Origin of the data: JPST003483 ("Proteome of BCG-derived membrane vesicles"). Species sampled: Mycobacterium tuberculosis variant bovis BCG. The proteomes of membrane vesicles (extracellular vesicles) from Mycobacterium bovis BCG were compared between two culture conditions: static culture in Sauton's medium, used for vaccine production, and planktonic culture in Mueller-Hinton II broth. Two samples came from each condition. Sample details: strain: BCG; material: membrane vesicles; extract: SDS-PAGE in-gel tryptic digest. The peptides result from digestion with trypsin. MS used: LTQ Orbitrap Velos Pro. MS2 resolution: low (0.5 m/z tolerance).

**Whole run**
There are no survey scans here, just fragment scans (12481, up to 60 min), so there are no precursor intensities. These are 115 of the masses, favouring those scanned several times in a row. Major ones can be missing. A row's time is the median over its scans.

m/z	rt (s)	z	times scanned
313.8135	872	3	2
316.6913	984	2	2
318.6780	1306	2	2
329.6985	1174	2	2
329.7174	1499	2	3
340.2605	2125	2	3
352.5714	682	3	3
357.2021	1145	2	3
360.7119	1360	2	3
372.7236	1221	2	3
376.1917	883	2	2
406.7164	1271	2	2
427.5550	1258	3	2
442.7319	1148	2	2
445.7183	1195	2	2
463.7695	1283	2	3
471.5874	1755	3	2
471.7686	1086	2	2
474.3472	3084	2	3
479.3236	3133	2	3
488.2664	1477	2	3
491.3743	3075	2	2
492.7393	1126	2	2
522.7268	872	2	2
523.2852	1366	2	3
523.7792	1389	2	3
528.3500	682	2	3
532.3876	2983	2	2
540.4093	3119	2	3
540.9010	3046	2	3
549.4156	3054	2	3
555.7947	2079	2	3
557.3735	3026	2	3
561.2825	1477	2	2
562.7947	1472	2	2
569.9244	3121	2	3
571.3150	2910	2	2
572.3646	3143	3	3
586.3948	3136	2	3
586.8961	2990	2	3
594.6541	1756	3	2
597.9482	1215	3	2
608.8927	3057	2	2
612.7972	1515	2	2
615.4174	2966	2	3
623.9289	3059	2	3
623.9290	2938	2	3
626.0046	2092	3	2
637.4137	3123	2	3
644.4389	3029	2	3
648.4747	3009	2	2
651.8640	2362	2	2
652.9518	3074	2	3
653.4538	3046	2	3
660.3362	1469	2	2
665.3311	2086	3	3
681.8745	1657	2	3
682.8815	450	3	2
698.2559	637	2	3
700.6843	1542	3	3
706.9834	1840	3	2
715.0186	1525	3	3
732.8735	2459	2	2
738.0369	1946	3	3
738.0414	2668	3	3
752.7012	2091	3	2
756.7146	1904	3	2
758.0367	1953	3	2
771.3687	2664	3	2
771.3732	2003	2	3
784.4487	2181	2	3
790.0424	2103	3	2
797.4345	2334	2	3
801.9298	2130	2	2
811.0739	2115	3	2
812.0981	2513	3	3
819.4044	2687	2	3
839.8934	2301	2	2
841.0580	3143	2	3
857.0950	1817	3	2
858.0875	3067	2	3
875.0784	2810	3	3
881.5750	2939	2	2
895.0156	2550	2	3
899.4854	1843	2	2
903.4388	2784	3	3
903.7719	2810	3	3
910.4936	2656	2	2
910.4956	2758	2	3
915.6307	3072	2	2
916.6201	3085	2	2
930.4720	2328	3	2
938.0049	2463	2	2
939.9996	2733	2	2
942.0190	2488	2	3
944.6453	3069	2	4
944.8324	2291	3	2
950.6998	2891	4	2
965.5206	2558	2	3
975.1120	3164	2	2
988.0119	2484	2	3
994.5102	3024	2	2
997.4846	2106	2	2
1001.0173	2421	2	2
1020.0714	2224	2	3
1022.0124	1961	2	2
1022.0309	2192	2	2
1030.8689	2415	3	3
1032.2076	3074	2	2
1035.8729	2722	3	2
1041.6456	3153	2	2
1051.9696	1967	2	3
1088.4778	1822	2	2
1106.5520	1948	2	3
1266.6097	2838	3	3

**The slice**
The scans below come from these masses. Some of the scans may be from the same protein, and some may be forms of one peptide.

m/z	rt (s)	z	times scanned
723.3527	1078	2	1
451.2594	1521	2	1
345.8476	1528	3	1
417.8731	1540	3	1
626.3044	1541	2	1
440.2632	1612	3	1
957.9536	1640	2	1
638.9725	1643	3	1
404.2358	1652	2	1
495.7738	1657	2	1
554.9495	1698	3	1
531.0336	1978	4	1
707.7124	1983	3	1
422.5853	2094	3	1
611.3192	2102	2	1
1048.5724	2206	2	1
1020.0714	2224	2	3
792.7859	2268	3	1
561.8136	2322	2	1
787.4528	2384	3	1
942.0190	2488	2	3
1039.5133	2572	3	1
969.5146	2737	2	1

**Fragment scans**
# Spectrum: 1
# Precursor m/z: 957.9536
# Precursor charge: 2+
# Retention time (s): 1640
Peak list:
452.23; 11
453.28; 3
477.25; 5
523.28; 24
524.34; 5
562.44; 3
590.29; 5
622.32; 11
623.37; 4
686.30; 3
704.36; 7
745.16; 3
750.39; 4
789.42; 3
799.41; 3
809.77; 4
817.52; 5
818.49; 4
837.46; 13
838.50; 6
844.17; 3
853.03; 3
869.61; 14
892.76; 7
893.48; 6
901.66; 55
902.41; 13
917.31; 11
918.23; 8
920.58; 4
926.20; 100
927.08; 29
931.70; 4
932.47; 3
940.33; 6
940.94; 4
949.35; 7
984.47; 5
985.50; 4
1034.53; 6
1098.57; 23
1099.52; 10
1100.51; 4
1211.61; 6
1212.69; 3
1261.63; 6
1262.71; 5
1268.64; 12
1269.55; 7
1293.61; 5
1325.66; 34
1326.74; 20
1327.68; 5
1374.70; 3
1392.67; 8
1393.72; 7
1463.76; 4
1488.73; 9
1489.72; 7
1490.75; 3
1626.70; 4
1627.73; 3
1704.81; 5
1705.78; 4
Peak identities:
y3: 452.23
y3 M+1: 453.28
y4: 523.28
y4 M+1: 524.34
a5: 562.44
b5: 590.29
y5: 622.32
y5 M+1: 623.37
b7-H2O: 686.30
b7: 704.36
y6: 750.39
a8: 789.42
b8-H2O: 799.41
b8: 817.52
b8 M+1: 818.49
y7: 837.46
y7 M+1: 838.50
y15²⁺: 853.03
y16²⁺: 901.66
y8: 984.47
y8 M+1: 985.50
y9: 1098.57
y9 M+1: 1099.52
y10: 1211.61
y10 M+1: 1212.69
y11: 1268.64
y11 M+1: 1269.55
b12: 1293.61
y12: 1325.66
y12 M+1: 1326.74
b13-H2O: 1374.70
b13: 1392.67
b13 M+1: 1393.72
b14: 1463.76
y13: 1488.73
y13 M+1: 1489.72
b15: 1626.70
b15 M+1: 1627.73
y15: 1704.81
y15 M+1: 1705.78
Possible identities:
  IPSEYGGLNM(ox)SQVAYNR, probability 0.99
Source protein: Probable acyl-CoA dehydrogenase FadE10 (fadE10, P9WQF7)

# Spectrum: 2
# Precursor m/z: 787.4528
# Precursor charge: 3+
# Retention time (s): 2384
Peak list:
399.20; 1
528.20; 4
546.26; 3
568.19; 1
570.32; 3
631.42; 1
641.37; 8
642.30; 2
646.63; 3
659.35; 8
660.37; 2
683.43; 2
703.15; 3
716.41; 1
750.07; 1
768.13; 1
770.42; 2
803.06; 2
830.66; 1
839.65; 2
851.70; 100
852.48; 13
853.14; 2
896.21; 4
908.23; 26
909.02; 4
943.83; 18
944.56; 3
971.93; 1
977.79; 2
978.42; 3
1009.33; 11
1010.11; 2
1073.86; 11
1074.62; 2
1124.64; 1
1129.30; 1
Peak identities:
b5-H2O: 528.20
b5: 546.26
y5: 570.32
b6-H2O: 641.37
b6-H2O M+1: 642.30
y11²⁺: 646.63
b6: 659.35
b6 M+1: 660.37
y12²⁺: 703.15
b15²⁺: 839.65
y15²⁺: 851.70
b16²⁺: 896.21
y16²⁺: 908.23
y17²⁺: 943.83
b17²⁺: 944.56
y18²⁺: 1009.33
y19²⁺: 1073.86
Possible identities:
  LTEMALPAELPLREILPAVQR, probability 0.99
Source protein: ESX-3 secretion system protein EccD3 (eccD3, P9WNQ3)

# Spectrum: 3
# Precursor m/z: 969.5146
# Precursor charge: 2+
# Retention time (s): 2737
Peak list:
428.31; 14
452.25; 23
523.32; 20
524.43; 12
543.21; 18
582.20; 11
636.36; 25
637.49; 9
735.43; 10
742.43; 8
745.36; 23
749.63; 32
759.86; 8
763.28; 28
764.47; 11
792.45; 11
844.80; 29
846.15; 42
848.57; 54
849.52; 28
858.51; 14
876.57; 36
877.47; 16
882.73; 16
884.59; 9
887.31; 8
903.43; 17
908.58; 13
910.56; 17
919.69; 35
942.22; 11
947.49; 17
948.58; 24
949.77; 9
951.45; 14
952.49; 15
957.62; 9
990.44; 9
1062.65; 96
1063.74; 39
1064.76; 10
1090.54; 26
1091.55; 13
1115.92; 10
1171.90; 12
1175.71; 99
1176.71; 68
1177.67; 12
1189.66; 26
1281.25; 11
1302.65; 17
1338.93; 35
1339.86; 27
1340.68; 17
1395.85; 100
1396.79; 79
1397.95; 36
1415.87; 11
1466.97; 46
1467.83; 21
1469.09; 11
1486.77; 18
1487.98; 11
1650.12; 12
Peak identities:
y4: 452.25
y5: 523.32
b6: 543.21
b7-H2O: 582.20
y6: 636.36
y6 M+1: 637.49
a8: 735.43
b8-H2O: 745.36
y7: 749.63
b8: 763.28
b8 M+1: 764.47
y8: 848.57
y8 M+1: 849.52
b9-H2O: 858.51
b9: 876.57
b9 M+1: 877.47
y10: 1062.65
y10 M+1: 1063.74
b11: 1090.54
b11 M+1: 1091.55
y11: 1175.71
y11 M+1: 1176.71
b12: 1189.66
b13: 1302.65
y12: 1338.93
y12 M+1: 1339.86
y13: 1395.85
y13 M+1: 1396.79
b14: 1415.87
y14: 1466.97
y14 M+1: 1467.83
b15: 1486.77
Possible identities:
  DGLDAAGYIDVVILAYAAK, probability 0.99
Source protein: Delta-aminolevulinic acid dehydratase (hemB, P9WMP5)

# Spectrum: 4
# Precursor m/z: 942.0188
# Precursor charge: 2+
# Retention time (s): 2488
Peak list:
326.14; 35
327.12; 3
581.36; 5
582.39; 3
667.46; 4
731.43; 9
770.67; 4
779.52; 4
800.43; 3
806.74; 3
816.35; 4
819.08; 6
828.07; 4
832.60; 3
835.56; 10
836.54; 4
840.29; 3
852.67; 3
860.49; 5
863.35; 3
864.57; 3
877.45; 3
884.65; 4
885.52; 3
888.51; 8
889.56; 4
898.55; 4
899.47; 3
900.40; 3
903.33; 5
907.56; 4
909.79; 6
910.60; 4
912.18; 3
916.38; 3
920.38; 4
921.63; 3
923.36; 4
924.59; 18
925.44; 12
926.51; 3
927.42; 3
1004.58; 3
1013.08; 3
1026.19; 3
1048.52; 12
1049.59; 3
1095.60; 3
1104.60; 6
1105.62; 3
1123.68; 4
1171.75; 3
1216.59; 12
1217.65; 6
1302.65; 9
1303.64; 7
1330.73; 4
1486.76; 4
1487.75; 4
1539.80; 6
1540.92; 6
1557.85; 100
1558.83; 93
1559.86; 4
Peak identities:
y3: 326.14
y6: 581.36
y6 M+1: 582.39
b6: 667.46
y8: 779.52
b8: 835.56
b8 M+1: 836.54
y11: 1048.52
y11 M+1: 1049.59
b11: 1104.60
b11 M+1: 1105.62
y13: 1216.59
y13 M+1: 1217.65
b13: 1302.65
b13 M+1: 1303.64
b15: 1486.76
b15 M+1: 1487.75
b16-H2O: 1539.80
b16-H2O M+1: 1540.92
b16: 1557.85
b16 M+1: 1558.83
Possible identities:
  FPLPVIPAPGDPTPSAPPL, probability 0.90
Source protein: ESX-3 secretion system protein EccD3 (eccD3, P9WNQ3)

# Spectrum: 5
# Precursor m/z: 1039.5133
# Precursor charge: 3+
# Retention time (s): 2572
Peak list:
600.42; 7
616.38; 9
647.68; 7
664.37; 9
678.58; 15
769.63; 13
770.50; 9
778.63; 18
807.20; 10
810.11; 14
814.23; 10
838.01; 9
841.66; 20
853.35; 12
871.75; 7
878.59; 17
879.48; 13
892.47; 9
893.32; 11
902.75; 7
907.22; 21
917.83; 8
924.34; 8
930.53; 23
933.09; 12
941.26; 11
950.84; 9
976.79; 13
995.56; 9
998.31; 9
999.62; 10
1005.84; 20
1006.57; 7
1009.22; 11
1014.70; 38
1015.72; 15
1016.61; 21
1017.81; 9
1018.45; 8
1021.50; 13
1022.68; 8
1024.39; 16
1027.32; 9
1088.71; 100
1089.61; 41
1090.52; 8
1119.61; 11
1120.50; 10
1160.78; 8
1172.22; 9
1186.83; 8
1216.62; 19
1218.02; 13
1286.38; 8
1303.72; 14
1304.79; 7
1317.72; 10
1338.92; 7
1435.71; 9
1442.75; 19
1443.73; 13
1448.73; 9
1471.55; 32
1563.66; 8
Peak identities:
b19²⁺: 950.84
b20²⁺: 1024.39
b21²⁺: 1088.71
b13: 1303.72
b13 M+1: 1304.79
Possible identities:
  M(ox)TVAPPSSSRATTDAAIEPFEAPVTTATSPP, probability 0.40
  none of these, probability 0.60
Source protein: Uncharacterized protein (ERS007739_05493, A0A916PAE7), if the peptide is right

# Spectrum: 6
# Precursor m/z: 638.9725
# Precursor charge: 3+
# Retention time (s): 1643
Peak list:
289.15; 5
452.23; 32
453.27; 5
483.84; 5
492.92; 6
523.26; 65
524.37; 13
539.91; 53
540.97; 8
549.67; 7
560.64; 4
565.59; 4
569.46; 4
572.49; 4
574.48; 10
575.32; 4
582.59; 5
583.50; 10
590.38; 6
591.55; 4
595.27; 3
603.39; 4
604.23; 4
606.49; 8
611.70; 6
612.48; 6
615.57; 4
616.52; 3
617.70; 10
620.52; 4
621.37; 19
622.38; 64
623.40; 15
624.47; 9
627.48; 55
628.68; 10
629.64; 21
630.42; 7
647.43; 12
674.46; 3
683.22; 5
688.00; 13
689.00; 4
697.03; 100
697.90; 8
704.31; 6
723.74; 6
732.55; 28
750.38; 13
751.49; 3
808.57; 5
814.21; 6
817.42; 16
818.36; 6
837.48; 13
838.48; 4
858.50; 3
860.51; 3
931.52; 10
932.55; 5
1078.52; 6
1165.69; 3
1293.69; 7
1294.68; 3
The same neutral mass as scan 1, in a different charge state and at about the same time. The peaks in common include that scan's b7, b8, b12, y3, y4, y5, y6 and y7.
Peak identities:
y2: 289.15
y3: 452.23
y3 M+1: 453.27
y8²⁺: 492.92
y4: 523.26
y4 M+1: 524.37
b10²⁺: 539.91
b11-H2O²⁺: 574.48
b11²⁺: 583.50
b5: 590.38
y10²⁺: 606.49
y5: 622.38
y5 M+1: 623.40
b6 or b12²⁺: 647.43
b13-H2O²⁺: 688.00
b13²⁺: 697.03
b7: 704.31
b14²⁺: 732.55
y6: 750.38
y6 M+1: 751.49
b8: 817.42
b8 M+1: 818.36
y7: 837.48
y7 M+1: 838.48
b9: 931.52
b9 M+1: 932.55
b10: 1078.52
b11: 1165.69
b12: 1293.69
b12 M+1: 1294.68
Possible identities:
  IPSEYGGLNM(ox)SQVAYNR, probability 0.99
Source protein: Probable acyl-CoA dehydrogenase FadE10 (fadE10, P9WQF7)

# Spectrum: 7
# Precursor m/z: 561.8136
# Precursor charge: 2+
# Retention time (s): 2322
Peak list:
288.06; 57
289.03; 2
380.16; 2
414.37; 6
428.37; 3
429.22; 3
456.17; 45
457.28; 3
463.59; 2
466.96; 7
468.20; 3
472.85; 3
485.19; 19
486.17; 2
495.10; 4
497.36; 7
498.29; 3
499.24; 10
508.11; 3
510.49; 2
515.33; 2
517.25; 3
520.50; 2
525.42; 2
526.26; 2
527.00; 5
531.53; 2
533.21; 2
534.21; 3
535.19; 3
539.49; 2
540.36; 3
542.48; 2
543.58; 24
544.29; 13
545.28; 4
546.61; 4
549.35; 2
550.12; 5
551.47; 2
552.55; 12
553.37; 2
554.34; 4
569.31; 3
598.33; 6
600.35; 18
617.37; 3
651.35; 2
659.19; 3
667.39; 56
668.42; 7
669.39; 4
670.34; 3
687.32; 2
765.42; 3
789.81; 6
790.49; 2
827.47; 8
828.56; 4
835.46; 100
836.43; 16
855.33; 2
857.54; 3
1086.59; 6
Compared with scan 4, the neutral mass is about 760.41 Da lighter. The peaks in common include scan 4's b6 and b8. Moved by the same mass: that scan's y11 to 288.06 (y3 here), y13 to 456.17 (y5 here).
Peak identities:
y3: 288.06
y5: 456.17
y5 M+1: 457.28
precursor-H2O²⁺: 552.55
b5: 554.34
y6: 569.31
b6: 667.39
y8: 765.42
b8: 835.46
b8 M+1: 836.43
Possible identities:
  FPLPVIPAPGD, probability 0.99
Source protein: ESX-3 secretion system protein EccD3 (eccD3, P9WNQ3)

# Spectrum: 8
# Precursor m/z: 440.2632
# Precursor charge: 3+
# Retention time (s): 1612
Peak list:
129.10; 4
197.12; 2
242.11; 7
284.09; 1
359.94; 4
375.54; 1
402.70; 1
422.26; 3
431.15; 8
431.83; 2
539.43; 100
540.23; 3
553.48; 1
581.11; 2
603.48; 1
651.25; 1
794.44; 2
Peak identities:
b2: 242.11
y9³⁺: 359.94
y9²⁺: 539.43
y7: 794.44
Possible identities:
  LKPWGIAHIQR, probability 0.90
Source protein: ESX-3 secretion system protein EccD3 (eccD3, P9WNQ3)

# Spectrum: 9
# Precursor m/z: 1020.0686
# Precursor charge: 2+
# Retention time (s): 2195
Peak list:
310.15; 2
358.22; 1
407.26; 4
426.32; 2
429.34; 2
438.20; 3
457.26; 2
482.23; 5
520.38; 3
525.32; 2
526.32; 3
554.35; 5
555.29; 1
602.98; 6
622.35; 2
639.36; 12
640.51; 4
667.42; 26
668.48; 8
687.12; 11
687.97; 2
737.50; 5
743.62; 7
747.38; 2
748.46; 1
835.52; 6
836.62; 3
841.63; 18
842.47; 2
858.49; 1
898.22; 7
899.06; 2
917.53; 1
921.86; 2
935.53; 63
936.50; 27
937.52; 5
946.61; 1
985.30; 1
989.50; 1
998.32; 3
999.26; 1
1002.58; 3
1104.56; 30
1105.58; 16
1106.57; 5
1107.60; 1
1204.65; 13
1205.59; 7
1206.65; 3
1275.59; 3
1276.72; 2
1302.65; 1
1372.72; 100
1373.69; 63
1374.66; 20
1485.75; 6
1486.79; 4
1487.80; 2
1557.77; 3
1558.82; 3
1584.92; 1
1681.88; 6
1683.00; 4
Compared with scan 4, this peptide measures about 156.10 Da heavier. The peaks in common include scan 4's b6, b8, b11, b15 and b16. Moved by the same mass: that scan's y3 to 482.23 (y4 here), y6 to 737.50 (y7 here), y8 to 935.53 (y9 here), y11 to 1204.65 (y12 here), y13 to 1372.72 (y14 here).
Peak identities:
b3: 358.22
b4-NH3: 438.20
y4: 482.23
a5: 526.32
b5: 554.35
b5 M+1: 555.29
y12²⁺: 602.98
a6: 639.36
b6: 667.42
b6 M+1: 668.48
y14²⁺: 687.12
y7: 737.50
y15²⁺: 743.62
b8: 835.52
b8 M+1: 836.62
y17²⁺: 841.63
y18²⁺: 898.22
y9-H2O: 917.53
y9: 935.53
y9 M+1: 936.50
b11: 1104.56
b11 M+1: 1105.58
y12: 1204.65
y12 M+1: 1205.59
y13: 1275.59
y13 M+1: 1276.72
y14: 1372.72
y14 M+1: 1373.69
y15: 1485.75
b15: 1486.79
b15 M+1: 1487.80
b16: 1557.77
b16 M+1: 1558.82
y17: 1681.88
y17 M+1: 1683.00
Possible identities:
  FPLPVIPAPGDPTPSAPPLR, probability 0.99
Source protein: ESX-3 secretion system protein EccD3 (eccD3, P9WNQ3)

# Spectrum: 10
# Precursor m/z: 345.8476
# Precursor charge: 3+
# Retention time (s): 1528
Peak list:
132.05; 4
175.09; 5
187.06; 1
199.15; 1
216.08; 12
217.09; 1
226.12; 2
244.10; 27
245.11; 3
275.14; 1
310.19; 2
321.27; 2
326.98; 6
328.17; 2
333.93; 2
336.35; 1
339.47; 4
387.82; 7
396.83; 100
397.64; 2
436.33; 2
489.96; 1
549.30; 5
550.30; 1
Peak identities:
a2: 216.08
b2-H2O: 226.12
b2 or b4²⁺: 244.10
y6²⁺: 339.47
y7-H2O²⁺: 387.82
y7²⁺: 396.83
y5: 549.30
y5 M+1: 550.30
Possible identities:
  GWDKPSFAK, probability 0.99
Source protein: Probable acyl-CoA dehydrogenase FadE10 (fadE10, P9WQF7)

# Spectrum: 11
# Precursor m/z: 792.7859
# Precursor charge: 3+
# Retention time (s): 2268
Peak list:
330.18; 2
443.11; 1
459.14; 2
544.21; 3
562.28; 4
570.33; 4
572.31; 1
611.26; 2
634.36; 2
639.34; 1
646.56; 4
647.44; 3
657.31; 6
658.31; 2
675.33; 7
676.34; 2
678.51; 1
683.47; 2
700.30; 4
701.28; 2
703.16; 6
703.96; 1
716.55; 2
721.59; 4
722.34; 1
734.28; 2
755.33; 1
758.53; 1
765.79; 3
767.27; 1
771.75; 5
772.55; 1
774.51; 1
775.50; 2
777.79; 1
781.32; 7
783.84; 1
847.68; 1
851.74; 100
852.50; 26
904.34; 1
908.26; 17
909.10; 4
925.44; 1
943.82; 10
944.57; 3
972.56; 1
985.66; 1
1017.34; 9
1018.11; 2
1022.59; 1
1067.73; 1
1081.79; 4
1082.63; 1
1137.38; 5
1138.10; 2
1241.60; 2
Relative to scan 2, this peptide measures about 16.00 Da heavier. Recurring here: that scan's y5, y11²⁺, y12²⁺, y15²⁺ and y16²⁺. Moved by the same mass, divided by the ion's charge: scan 2's b5 to 562.28, b6 to 675.33, y18²⁺ to 1017.34.
Peak identities:
b5-H2O: 544.21
b5: 562.28
y5: 570.33
y11²⁺: 646.56
b6-H2O: 657.31
b6-H2O M+1: 658.31
b6: 675.33
b6 M+1: 676.34
y6: 683.47
y12²⁺: 703.16
y15²⁺: 851.74
y16²⁺: 908.26
y17²⁺ or b17-H2O²⁺: 943.82
y18²⁺: 1017.34
Possible identities:
  LTEM(ox)ALPAELPLREILPAVQR, probability 0.99
Source protein: ESX-3 secretion system protein EccD3 (eccD3, P9WNQ3)

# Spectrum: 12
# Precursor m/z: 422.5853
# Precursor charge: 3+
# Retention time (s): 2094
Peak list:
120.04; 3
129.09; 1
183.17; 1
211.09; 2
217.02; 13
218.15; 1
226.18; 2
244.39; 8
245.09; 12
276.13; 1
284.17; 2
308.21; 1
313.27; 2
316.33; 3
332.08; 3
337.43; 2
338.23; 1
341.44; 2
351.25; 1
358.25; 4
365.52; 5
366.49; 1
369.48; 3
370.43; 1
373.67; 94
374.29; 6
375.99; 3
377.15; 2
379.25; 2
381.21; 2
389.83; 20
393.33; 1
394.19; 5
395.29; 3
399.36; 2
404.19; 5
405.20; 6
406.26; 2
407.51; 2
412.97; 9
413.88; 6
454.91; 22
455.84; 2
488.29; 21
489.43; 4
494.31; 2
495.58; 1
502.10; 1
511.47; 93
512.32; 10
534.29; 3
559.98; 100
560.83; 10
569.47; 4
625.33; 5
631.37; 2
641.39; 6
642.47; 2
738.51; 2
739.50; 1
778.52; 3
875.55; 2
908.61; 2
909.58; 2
Peak identities:
a2: 217.02
b2: 245.09
b3: 358.25
y10³⁺: 373.67
y3-NH3: 374.29
b7²⁺: 389.83
y8²⁺: 454.91
y4: 488.29
y4 M+1: 489.43
y9²⁺: 511.47
y10²⁺: 559.98
y5: 625.33
b6: 641.39
b6 M+1: 642.47
y6: 738.51
y6 M+1: 739.50
b7: 778.52
b8: 875.55
Possible identities:
  FPLGLIHPFPK, probability 0.99
Source protein: Probable acyl-CoA dehydrogenase FadE10 (fadE10, P9WQF7)

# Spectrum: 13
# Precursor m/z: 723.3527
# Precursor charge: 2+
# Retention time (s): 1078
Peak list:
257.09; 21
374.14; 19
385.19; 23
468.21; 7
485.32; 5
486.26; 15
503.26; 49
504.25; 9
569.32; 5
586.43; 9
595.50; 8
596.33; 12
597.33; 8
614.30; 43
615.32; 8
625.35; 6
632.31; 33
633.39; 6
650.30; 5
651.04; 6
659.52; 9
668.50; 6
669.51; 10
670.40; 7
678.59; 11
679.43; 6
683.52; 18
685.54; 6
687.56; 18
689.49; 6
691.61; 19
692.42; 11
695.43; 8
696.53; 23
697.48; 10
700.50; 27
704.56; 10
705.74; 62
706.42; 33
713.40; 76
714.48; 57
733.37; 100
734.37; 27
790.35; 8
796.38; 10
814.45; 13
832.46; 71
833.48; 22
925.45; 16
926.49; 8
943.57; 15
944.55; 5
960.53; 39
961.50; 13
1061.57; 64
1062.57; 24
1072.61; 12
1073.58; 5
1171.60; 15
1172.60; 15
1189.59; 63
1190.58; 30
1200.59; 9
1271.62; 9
Peak identities:
b2: 257.09
y3: 374.14
b3: 385.19
b4-H2O: 468.21
y4-H2O: 485.32
b4: 486.26
y4: 503.26
y4 M+1: 504.25
y10-H2O²⁺ or a5: 586.43
y10²⁺: 595.50
b5-H2O: 596.33
b5: 614.30
y5: 632.31
y5 M+1: 633.39
y11-H2O²⁺: 650.30
y11²⁺: 659.52
b6-H2O: 695.43
b6: 713.40
y6: 733.37
y6 M+1: 734.37
b7-H2O: 796.38
b7: 814.45
y7: 832.46
y7 M+1: 833.48
b8-H2O: 925.45
y8: 960.53
y8 M+1: 961.50
y9: 1061.57
y9 M+1: 1062.57
b9: 1072.61
b9 M+1: 1073.58
y10-H2O: 1171.60
y10-NH3 or a10: 1172.60
y10: 1189.59
y10 M+1: 1190.58
b10: 1200.59
b11: 1271.62
Possible identities:
  (cam)-AQQTQVTEEQAR, probability 0.70
  none of these, probability 0.30
Source protein: Probable acyl-CoA dehydrogenase FadE10 (fadE10, P9WQF7), if the peptide is right

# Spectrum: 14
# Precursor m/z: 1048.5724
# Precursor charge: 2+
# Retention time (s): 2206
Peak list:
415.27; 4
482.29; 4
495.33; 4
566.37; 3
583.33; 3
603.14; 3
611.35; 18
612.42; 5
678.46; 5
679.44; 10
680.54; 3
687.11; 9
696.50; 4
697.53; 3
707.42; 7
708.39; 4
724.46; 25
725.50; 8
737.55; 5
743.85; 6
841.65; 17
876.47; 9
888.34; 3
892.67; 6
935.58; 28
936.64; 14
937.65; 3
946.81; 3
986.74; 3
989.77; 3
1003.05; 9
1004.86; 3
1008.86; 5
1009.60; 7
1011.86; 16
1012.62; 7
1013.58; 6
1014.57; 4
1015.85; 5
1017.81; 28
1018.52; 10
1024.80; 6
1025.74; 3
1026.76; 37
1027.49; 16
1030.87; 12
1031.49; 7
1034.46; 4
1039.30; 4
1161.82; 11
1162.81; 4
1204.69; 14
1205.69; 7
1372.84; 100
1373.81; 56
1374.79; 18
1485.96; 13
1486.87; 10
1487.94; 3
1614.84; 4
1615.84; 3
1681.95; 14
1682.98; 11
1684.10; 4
Peak identities:
b3: 415.27
y4: 482.29
b4-NH3: 495.33
a5: 583.33
b5: 611.35
b5 M+1: 612.42
y14²⁺: 687.11
a6: 696.50
b6-NH3: 707.42
b6-NH3 M+1: 708.39
b6: 724.46
b6 M+1: 725.50
y7: 737.55
y17²⁺: 841.65
b8: 892.67
y9: 935.58
y9 M+1: 936.64
y19²⁺: 946.81
b9: 989.77
b11: 1161.82
b11 M+1: 1162.81
y12: 1204.69
y12 M+1: 1205.69
y14: 1372.84
y14 M+1: 1373.81
y15: 1485.96
y15 M+1: 1486.87
b16: 1614.84
b16 M+1: 1615.84
y17: 1681.95
y17 M+1: 1682.98
Possible identities:
  (cam)-FPLPVIPAPGDPTPSAPPLR, probability 0.40
  none of these, probability 0.60
Source protein: ESX-3 secretion system protein EccD3 (eccD3, P9WNQ3), if the peptide is right

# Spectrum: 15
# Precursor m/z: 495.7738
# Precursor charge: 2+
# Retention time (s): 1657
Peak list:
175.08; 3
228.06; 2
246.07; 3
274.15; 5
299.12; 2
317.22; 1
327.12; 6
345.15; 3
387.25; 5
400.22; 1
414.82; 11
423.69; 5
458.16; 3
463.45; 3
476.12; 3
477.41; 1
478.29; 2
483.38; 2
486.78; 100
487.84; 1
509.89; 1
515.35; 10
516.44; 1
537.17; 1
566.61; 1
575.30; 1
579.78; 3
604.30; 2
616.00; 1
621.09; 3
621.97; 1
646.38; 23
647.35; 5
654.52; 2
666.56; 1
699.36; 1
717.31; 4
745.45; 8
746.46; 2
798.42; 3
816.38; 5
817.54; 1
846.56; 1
Peak identities:
y1: 175.08
b3-H2O: 228.06
b3: 246.07
y2: 274.15
b4-H2O: 327.12
b4: 345.15
y3: 387.25
y7-H2O²⁺: 414.82
y7²⁺: 423.69
b5-H2O: 458.16
b5: 476.12
precursor-H2O²⁺: 486.78
y4: 515.35
y4 M+1: 516.44
b6: 604.30
y5: 646.38
y5 M+1: 647.35
b7: 717.31
y6: 745.45
y6 M+1: 746.46
b8-H2O: 798.42
b8: 816.38
b8 M+1: 817.54
Possible identities:
  SGTVMQIVR, probability 0.99
Source protein: ESX-3 secretion system protein EccD3 (eccD3, P9WNQ3)

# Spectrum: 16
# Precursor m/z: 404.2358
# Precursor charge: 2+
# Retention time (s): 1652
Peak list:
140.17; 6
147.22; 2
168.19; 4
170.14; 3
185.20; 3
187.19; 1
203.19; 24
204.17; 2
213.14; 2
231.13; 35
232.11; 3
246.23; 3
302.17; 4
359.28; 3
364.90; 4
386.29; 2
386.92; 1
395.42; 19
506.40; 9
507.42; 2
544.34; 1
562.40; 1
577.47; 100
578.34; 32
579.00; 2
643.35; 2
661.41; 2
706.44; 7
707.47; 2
Peak identities:
y1: 147.22
a2: 203.19
b2-H2O: 213.14
b2: 231.13
y2: 246.23
b3: 302.17
y3: 359.28
precursor-H2O²⁺: 395.42
y4: 506.40
y4 M+1: 507.42
b5-H2O: 544.34
b5: 562.40
y5: 577.47
y5 M+1: 578.34
b6-H2O: 643.35
b6: 661.41
y6: 706.44
y6 M+1: 707.47
Possible identities:
  TEAFLVK, probability 0.99
Source protein: Probable acyl-CoA dehydrogenase FadE10 (fadE10, P9WQF7)

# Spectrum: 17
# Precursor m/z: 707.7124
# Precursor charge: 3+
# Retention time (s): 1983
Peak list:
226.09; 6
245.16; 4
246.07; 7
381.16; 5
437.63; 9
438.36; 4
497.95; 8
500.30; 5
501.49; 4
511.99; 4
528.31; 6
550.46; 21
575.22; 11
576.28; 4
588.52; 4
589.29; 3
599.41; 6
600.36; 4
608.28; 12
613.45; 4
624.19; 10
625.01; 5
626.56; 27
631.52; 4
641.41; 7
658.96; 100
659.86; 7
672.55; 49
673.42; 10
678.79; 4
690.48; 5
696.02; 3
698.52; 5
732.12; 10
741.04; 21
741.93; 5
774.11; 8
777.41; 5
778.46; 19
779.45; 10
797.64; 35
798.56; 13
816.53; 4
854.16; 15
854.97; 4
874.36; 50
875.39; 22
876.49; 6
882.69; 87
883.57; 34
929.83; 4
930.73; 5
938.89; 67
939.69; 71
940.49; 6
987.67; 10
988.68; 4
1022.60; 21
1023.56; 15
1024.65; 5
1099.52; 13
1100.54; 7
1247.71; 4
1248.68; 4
Relative to scan 12, this peptide measures about 855.38 Da heavier. Recurring here: that scan's b2, b6 and b7. Shifted by that mass, divided by the ion's charge: that scan's y8²⁺ to 882.69 (y16²⁺ here), y10²⁺ to 987.67 (y18²⁺ here), y10³⁺ to 658.96 (y18³⁺ here).
Peak identities:
b2: 245.16
y2: 246.07
y8²⁺: 437.63
a5: 500.30
b9²⁺: 511.99
b5: 528.31
y10²⁺: 550.46
y5: 575.22
y5 M+1: 576.28
y11²⁺ or b11²⁺: 624.19
y17³⁺: 626.56
b6: 641.41
y18³⁺: 658.96
y12²⁺: 672.55
y13²⁺: 741.04
b14²⁺: 774.11
y7: 777.41
b7: 778.46
b7 M+1: 779.45
y14²⁺: 797.64
y15²⁺: 854.16
y8: 874.36
y8 M+1: 875.39
y16²⁺: 882.69
y17²⁺ or b17²⁺: 938.89
y18²⁺: 987.67
b9: 1022.60
b9 M+1: 1023.56
y10: 1099.52
y10 M+1: 1100.54
b11: 1247.71
Possible identities:
  FPLGLIHPFPKPSDAEEAR, probability 0.99
Source protein: Probable acyl-CoA dehydrogenase FadE10 (fadE10, P9WQF7)

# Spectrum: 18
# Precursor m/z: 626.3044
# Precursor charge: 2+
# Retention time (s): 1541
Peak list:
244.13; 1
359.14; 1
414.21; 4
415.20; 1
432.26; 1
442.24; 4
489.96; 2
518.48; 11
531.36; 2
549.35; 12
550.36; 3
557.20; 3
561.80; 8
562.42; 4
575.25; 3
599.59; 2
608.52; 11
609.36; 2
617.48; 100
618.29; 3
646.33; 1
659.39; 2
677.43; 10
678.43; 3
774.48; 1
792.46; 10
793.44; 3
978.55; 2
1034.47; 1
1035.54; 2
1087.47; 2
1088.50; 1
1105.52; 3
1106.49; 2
Peak identities:
b4-H2O: 442.24
y9²⁺: 518.48
y5-H2O: 531.36
y5: 549.35
y5 M+1: 550.36
b5-H2O: 557.20
y10²⁺: 561.80
b5: 575.25
precursor-H2O²⁺: 617.48
y6-H2O: 659.39
y6: 677.43
y6 M+1: 678.43
y7-H2O: 774.48
y7: 792.46
y7 M+1: 793.44
b9: 1034.47
y9: 1035.54
b10-H2O: 1087.47
Possible identities:
  ESGWDKPSFAK, probability 0.99
Source protein: Probable acyl-CoA dehydrogenase FadE10 (fadE10, P9WQF7)

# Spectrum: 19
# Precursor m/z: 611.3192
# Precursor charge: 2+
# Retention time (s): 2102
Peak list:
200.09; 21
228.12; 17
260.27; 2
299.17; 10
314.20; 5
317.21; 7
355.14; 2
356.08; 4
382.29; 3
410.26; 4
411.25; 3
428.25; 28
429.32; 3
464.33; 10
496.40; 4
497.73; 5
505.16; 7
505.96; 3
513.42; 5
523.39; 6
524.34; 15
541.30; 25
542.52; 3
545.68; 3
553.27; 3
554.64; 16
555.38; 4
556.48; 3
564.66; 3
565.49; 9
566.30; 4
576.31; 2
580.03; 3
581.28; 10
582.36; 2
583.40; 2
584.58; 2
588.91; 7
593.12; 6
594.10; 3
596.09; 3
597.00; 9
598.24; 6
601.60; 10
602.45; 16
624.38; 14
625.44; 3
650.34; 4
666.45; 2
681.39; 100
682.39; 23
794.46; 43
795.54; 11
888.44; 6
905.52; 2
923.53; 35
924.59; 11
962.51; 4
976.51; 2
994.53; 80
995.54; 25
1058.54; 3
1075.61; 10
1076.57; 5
Peak identities:
a2: 200.09
b2: 228.12
y2: 260.27
b3: 299.17
y3: 317.21
b4-H2O: 410.26
b4: 428.25
b4 M+1: 429.32
y4: 464.33
b5-H2O: 523.39
b5: 541.30
y10²⁺: 554.64
precursor-H2O²⁺: 602.45
y5: 624.38
y5 M+1: 625.44
y6: 681.39
y6 M+1: 682.39
y7: 794.46
y7 M+1: 795.54
y8: 923.53
y8 M+1: 924.59
b9: 962.51
y9-H2O: 976.51
y9: 994.53
y9 M+1: 995.54
b10: 1075.61
b10 M+1: 1076.57
Possible identities:
  (cam)-GLAELGC(cam)FGLK, probability 0.25
  none of these, probability 0.75
Source protein: Probable acyl-CoA dehydrogenase FadE10 (fadE10, P9WQF7), if the peptide is right

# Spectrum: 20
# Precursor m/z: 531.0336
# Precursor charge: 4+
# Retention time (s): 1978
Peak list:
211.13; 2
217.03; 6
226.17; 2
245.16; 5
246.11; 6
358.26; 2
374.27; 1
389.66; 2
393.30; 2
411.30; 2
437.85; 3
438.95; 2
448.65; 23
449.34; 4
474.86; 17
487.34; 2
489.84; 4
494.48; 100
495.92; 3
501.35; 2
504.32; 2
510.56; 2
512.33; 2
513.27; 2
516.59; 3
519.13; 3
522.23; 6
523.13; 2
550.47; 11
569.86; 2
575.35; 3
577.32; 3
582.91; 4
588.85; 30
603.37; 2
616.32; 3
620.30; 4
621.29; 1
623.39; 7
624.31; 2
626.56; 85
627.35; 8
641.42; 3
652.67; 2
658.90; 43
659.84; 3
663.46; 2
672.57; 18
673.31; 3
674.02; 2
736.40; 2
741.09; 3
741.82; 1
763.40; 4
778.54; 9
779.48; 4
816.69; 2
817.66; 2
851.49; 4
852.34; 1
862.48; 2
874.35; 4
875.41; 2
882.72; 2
Same neutral mass as scan 17, at another charge and at about the same time. Recurring here: scan 17's y2, y5, y10²⁺, y12²⁺, y13²⁺, y16²⁺, y17³⁺ and y18³⁺.
Peak identities:
b2: 245.16
y2: 246.11
b3: 358.26
y12³⁺: 448.65
y13³⁺: 494.48
y10²⁺: 550.47
y5: 575.35
y16³⁺: 588.85
b6-H2O: 623.39
b6-H2O M+1: 624.31
y17³⁺: 626.56
b6: 641.42
y18³⁺: 658.90
y12²⁺: 672.57
y13²⁺: 741.09
b7: 778.54
b7 M+1: 779.48
y16²⁺: 882.72
Possible identities:
  FPLGLIHPFPKPSDAEEAR, probability 0.99
Source protein: Probable acyl-CoA dehydrogenase FadE10 (fadE10, P9WQF7)

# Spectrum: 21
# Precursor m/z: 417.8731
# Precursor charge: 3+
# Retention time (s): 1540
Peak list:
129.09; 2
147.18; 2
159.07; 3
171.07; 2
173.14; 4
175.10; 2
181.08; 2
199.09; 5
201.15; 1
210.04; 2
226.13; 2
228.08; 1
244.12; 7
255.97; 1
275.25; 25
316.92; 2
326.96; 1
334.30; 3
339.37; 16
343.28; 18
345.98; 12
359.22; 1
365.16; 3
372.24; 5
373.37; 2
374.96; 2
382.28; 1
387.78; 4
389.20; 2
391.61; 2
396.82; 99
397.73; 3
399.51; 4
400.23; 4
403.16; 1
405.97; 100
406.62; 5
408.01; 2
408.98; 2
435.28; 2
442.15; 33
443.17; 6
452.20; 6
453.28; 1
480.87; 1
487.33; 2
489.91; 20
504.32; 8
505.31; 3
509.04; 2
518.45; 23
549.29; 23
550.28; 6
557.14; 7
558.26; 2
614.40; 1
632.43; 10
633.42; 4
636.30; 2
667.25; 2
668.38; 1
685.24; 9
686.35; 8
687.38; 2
Compared with scan 10, the neutral mass is about 216.08 Da heavier. Recurring here: that scan's y5, y6²⁺ and y7²⁺.
Peak identities:
immonium W: 159.07
b2-H2O: 199.09
y5²⁺: 275.25
y6²⁺: 339.37
b6-H2O²⁺: 343.28
y9³⁺: 345.98
y3: 365.16
y7²⁺: 396.82
b4-H2O: 442.15
b4-H2O M+1: 443.17
y4: 452.20
y4 M+1: 453.28
y8²⁺: 489.91
y9²⁺: 518.45
y5: 549.29
y5 M+1: 550.28
b6-H2O: 685.24
Possible identities:
  ESGWDKPSFAK, probability 0.99
Source protein: Probable acyl-CoA dehydrogenase FadE10 (fadE10, P9WQF7)

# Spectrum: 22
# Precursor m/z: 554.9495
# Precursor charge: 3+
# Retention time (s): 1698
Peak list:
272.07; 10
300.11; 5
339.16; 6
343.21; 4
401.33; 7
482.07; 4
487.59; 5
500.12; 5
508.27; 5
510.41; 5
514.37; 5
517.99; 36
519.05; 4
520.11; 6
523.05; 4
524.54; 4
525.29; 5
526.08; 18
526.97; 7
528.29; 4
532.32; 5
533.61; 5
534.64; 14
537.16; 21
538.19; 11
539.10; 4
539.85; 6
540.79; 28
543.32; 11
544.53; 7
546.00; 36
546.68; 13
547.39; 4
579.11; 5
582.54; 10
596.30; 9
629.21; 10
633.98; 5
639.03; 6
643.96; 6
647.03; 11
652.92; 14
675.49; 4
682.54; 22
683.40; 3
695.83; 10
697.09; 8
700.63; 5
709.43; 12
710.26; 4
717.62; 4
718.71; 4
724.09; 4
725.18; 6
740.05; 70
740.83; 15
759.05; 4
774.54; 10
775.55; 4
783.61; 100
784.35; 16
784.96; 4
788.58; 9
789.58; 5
Peak identities:
a3: 272.07
b3: 300.11
b5: 500.12
y9²⁺: 517.99
y10²⁺: 582.54
b6: 629.21
y11²⁺: 647.03
b12²⁺: 652.92
y12²⁺: 682.54
b13²⁺: 709.43
y13²⁺: 740.05
y14-H2O²⁺: 774.54
y14²⁺: 783.61
Possible identities:
  PSDAEEARTEAFLVK, probability 0.99
Source protein: Probable acyl-CoA dehydrogenase FadE10 (fadE10, P9WQF7)

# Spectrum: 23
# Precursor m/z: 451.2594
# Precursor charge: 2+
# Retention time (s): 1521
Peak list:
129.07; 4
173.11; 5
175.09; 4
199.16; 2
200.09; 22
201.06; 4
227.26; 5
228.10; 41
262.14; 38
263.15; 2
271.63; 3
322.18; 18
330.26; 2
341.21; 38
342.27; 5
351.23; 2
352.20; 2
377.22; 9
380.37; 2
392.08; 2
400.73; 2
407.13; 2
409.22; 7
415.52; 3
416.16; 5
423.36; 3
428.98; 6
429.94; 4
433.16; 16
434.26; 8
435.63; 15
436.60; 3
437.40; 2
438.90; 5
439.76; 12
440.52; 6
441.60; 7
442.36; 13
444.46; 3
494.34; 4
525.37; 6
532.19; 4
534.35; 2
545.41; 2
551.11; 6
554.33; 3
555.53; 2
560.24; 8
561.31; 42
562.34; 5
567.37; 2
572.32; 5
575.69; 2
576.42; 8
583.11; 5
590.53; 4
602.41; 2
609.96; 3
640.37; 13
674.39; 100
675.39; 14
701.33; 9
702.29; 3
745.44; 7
Peak identities:
a1: 129.07
y1: 175.09
a2: 200.09
b2: 228.10
y2: 262.14
b3: 341.21
y3: 377.22
precursor-H2O²⁺: 442.36
b5: 525.37
y5: 561.31
y5 M+1: 562.34
b6: 640.37
y6: 674.39
y6 M+1: 675.39
y7: 745.44
Possible identities:
  (cam)-VAILADSR, probability 0.85
  none of these, probability 0.15
Source protein: ESX-3 secretion system protein EccD3 (eccD3, P9WNQ3)

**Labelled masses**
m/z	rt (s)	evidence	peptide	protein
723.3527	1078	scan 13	(cam)-AQQTQVTEEQAR (uncertain)	fadE10, if the peptide is right
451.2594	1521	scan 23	(cam)-VAILADSR	eccD3
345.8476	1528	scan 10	GWDKPSFAK	fadE10
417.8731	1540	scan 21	ESGWDKPSFAK	fadE10
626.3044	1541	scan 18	ESGWDKPSFAK	fadE10
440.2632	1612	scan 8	LKPWGIAHIQR	eccD3
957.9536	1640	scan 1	IPSEYGGLNM(ox)SQVAYNR	fadE10
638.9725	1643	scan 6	IPSEYGGLNM(ox)SQVAYNR	fadE10
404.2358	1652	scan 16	TEAFLVK	fadE10
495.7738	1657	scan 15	SGTVMQIVR	eccD3
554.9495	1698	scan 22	PSDAEEARTEAFLVK	fadE10
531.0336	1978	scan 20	FPLGLIHPFPKPSDAEEAR	fadE10
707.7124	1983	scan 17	FPLGLIHPFPKPSDAEEAR	fadE10
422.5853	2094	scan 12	FPLGLIHPFPK	fadE10
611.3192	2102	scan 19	(cam)-GLAELGC(cam)FGLK (only a guess)	fadE10, if the peptide is right
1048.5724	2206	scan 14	(cam)-FPLPVIPAPGDPTPSAPPLR (only a guess)	eccD3, if the peptide is right
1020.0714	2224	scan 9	FPLPVIPAPGDPTPSAPPLR	eccD3
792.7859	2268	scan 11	LTEM(ox)ALPAELPLREILPAVQR	eccD3
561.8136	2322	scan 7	FPLPVIPAPGD	eccD3
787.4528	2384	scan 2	LTEMALPAELPLREILPAVQR	eccD3
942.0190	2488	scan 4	FPLPVIPAPGDPTPSAPPL	eccD3
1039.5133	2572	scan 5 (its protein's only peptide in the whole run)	M(ox)TVAPPSSSRATTDAAIEPFEAPVTTATSPP (only a guess)	Uncharacterized protein (A0A916PAE7), if the peptide is right (rests on one peptide)
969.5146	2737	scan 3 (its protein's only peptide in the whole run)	DGLDAAGYIDVVILAYAAK	hemB (rests on one peptide)

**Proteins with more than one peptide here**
- Scans 1, 6, 10, 12, 16, 17, 18, 20, 21 and 22: 7 peptides of Probable acyl-CoA dehydrogenase FadE10 (fadE10, P9WQF7). These scans cover residues 21-31, 38-63 and 100-116 of its 650 residues. Scans 13 and 19 may belong here too.
- Scans 2, 4, 7, 8, 9, 11, 15 and 23: 7 peptides of ESX-3 secretion system protein EccD3 (eccD3, P9WNQ3). These scans cover residues 2-39, 118-128 and 292-311 of its 472 residues. Scan 14 may belong here too.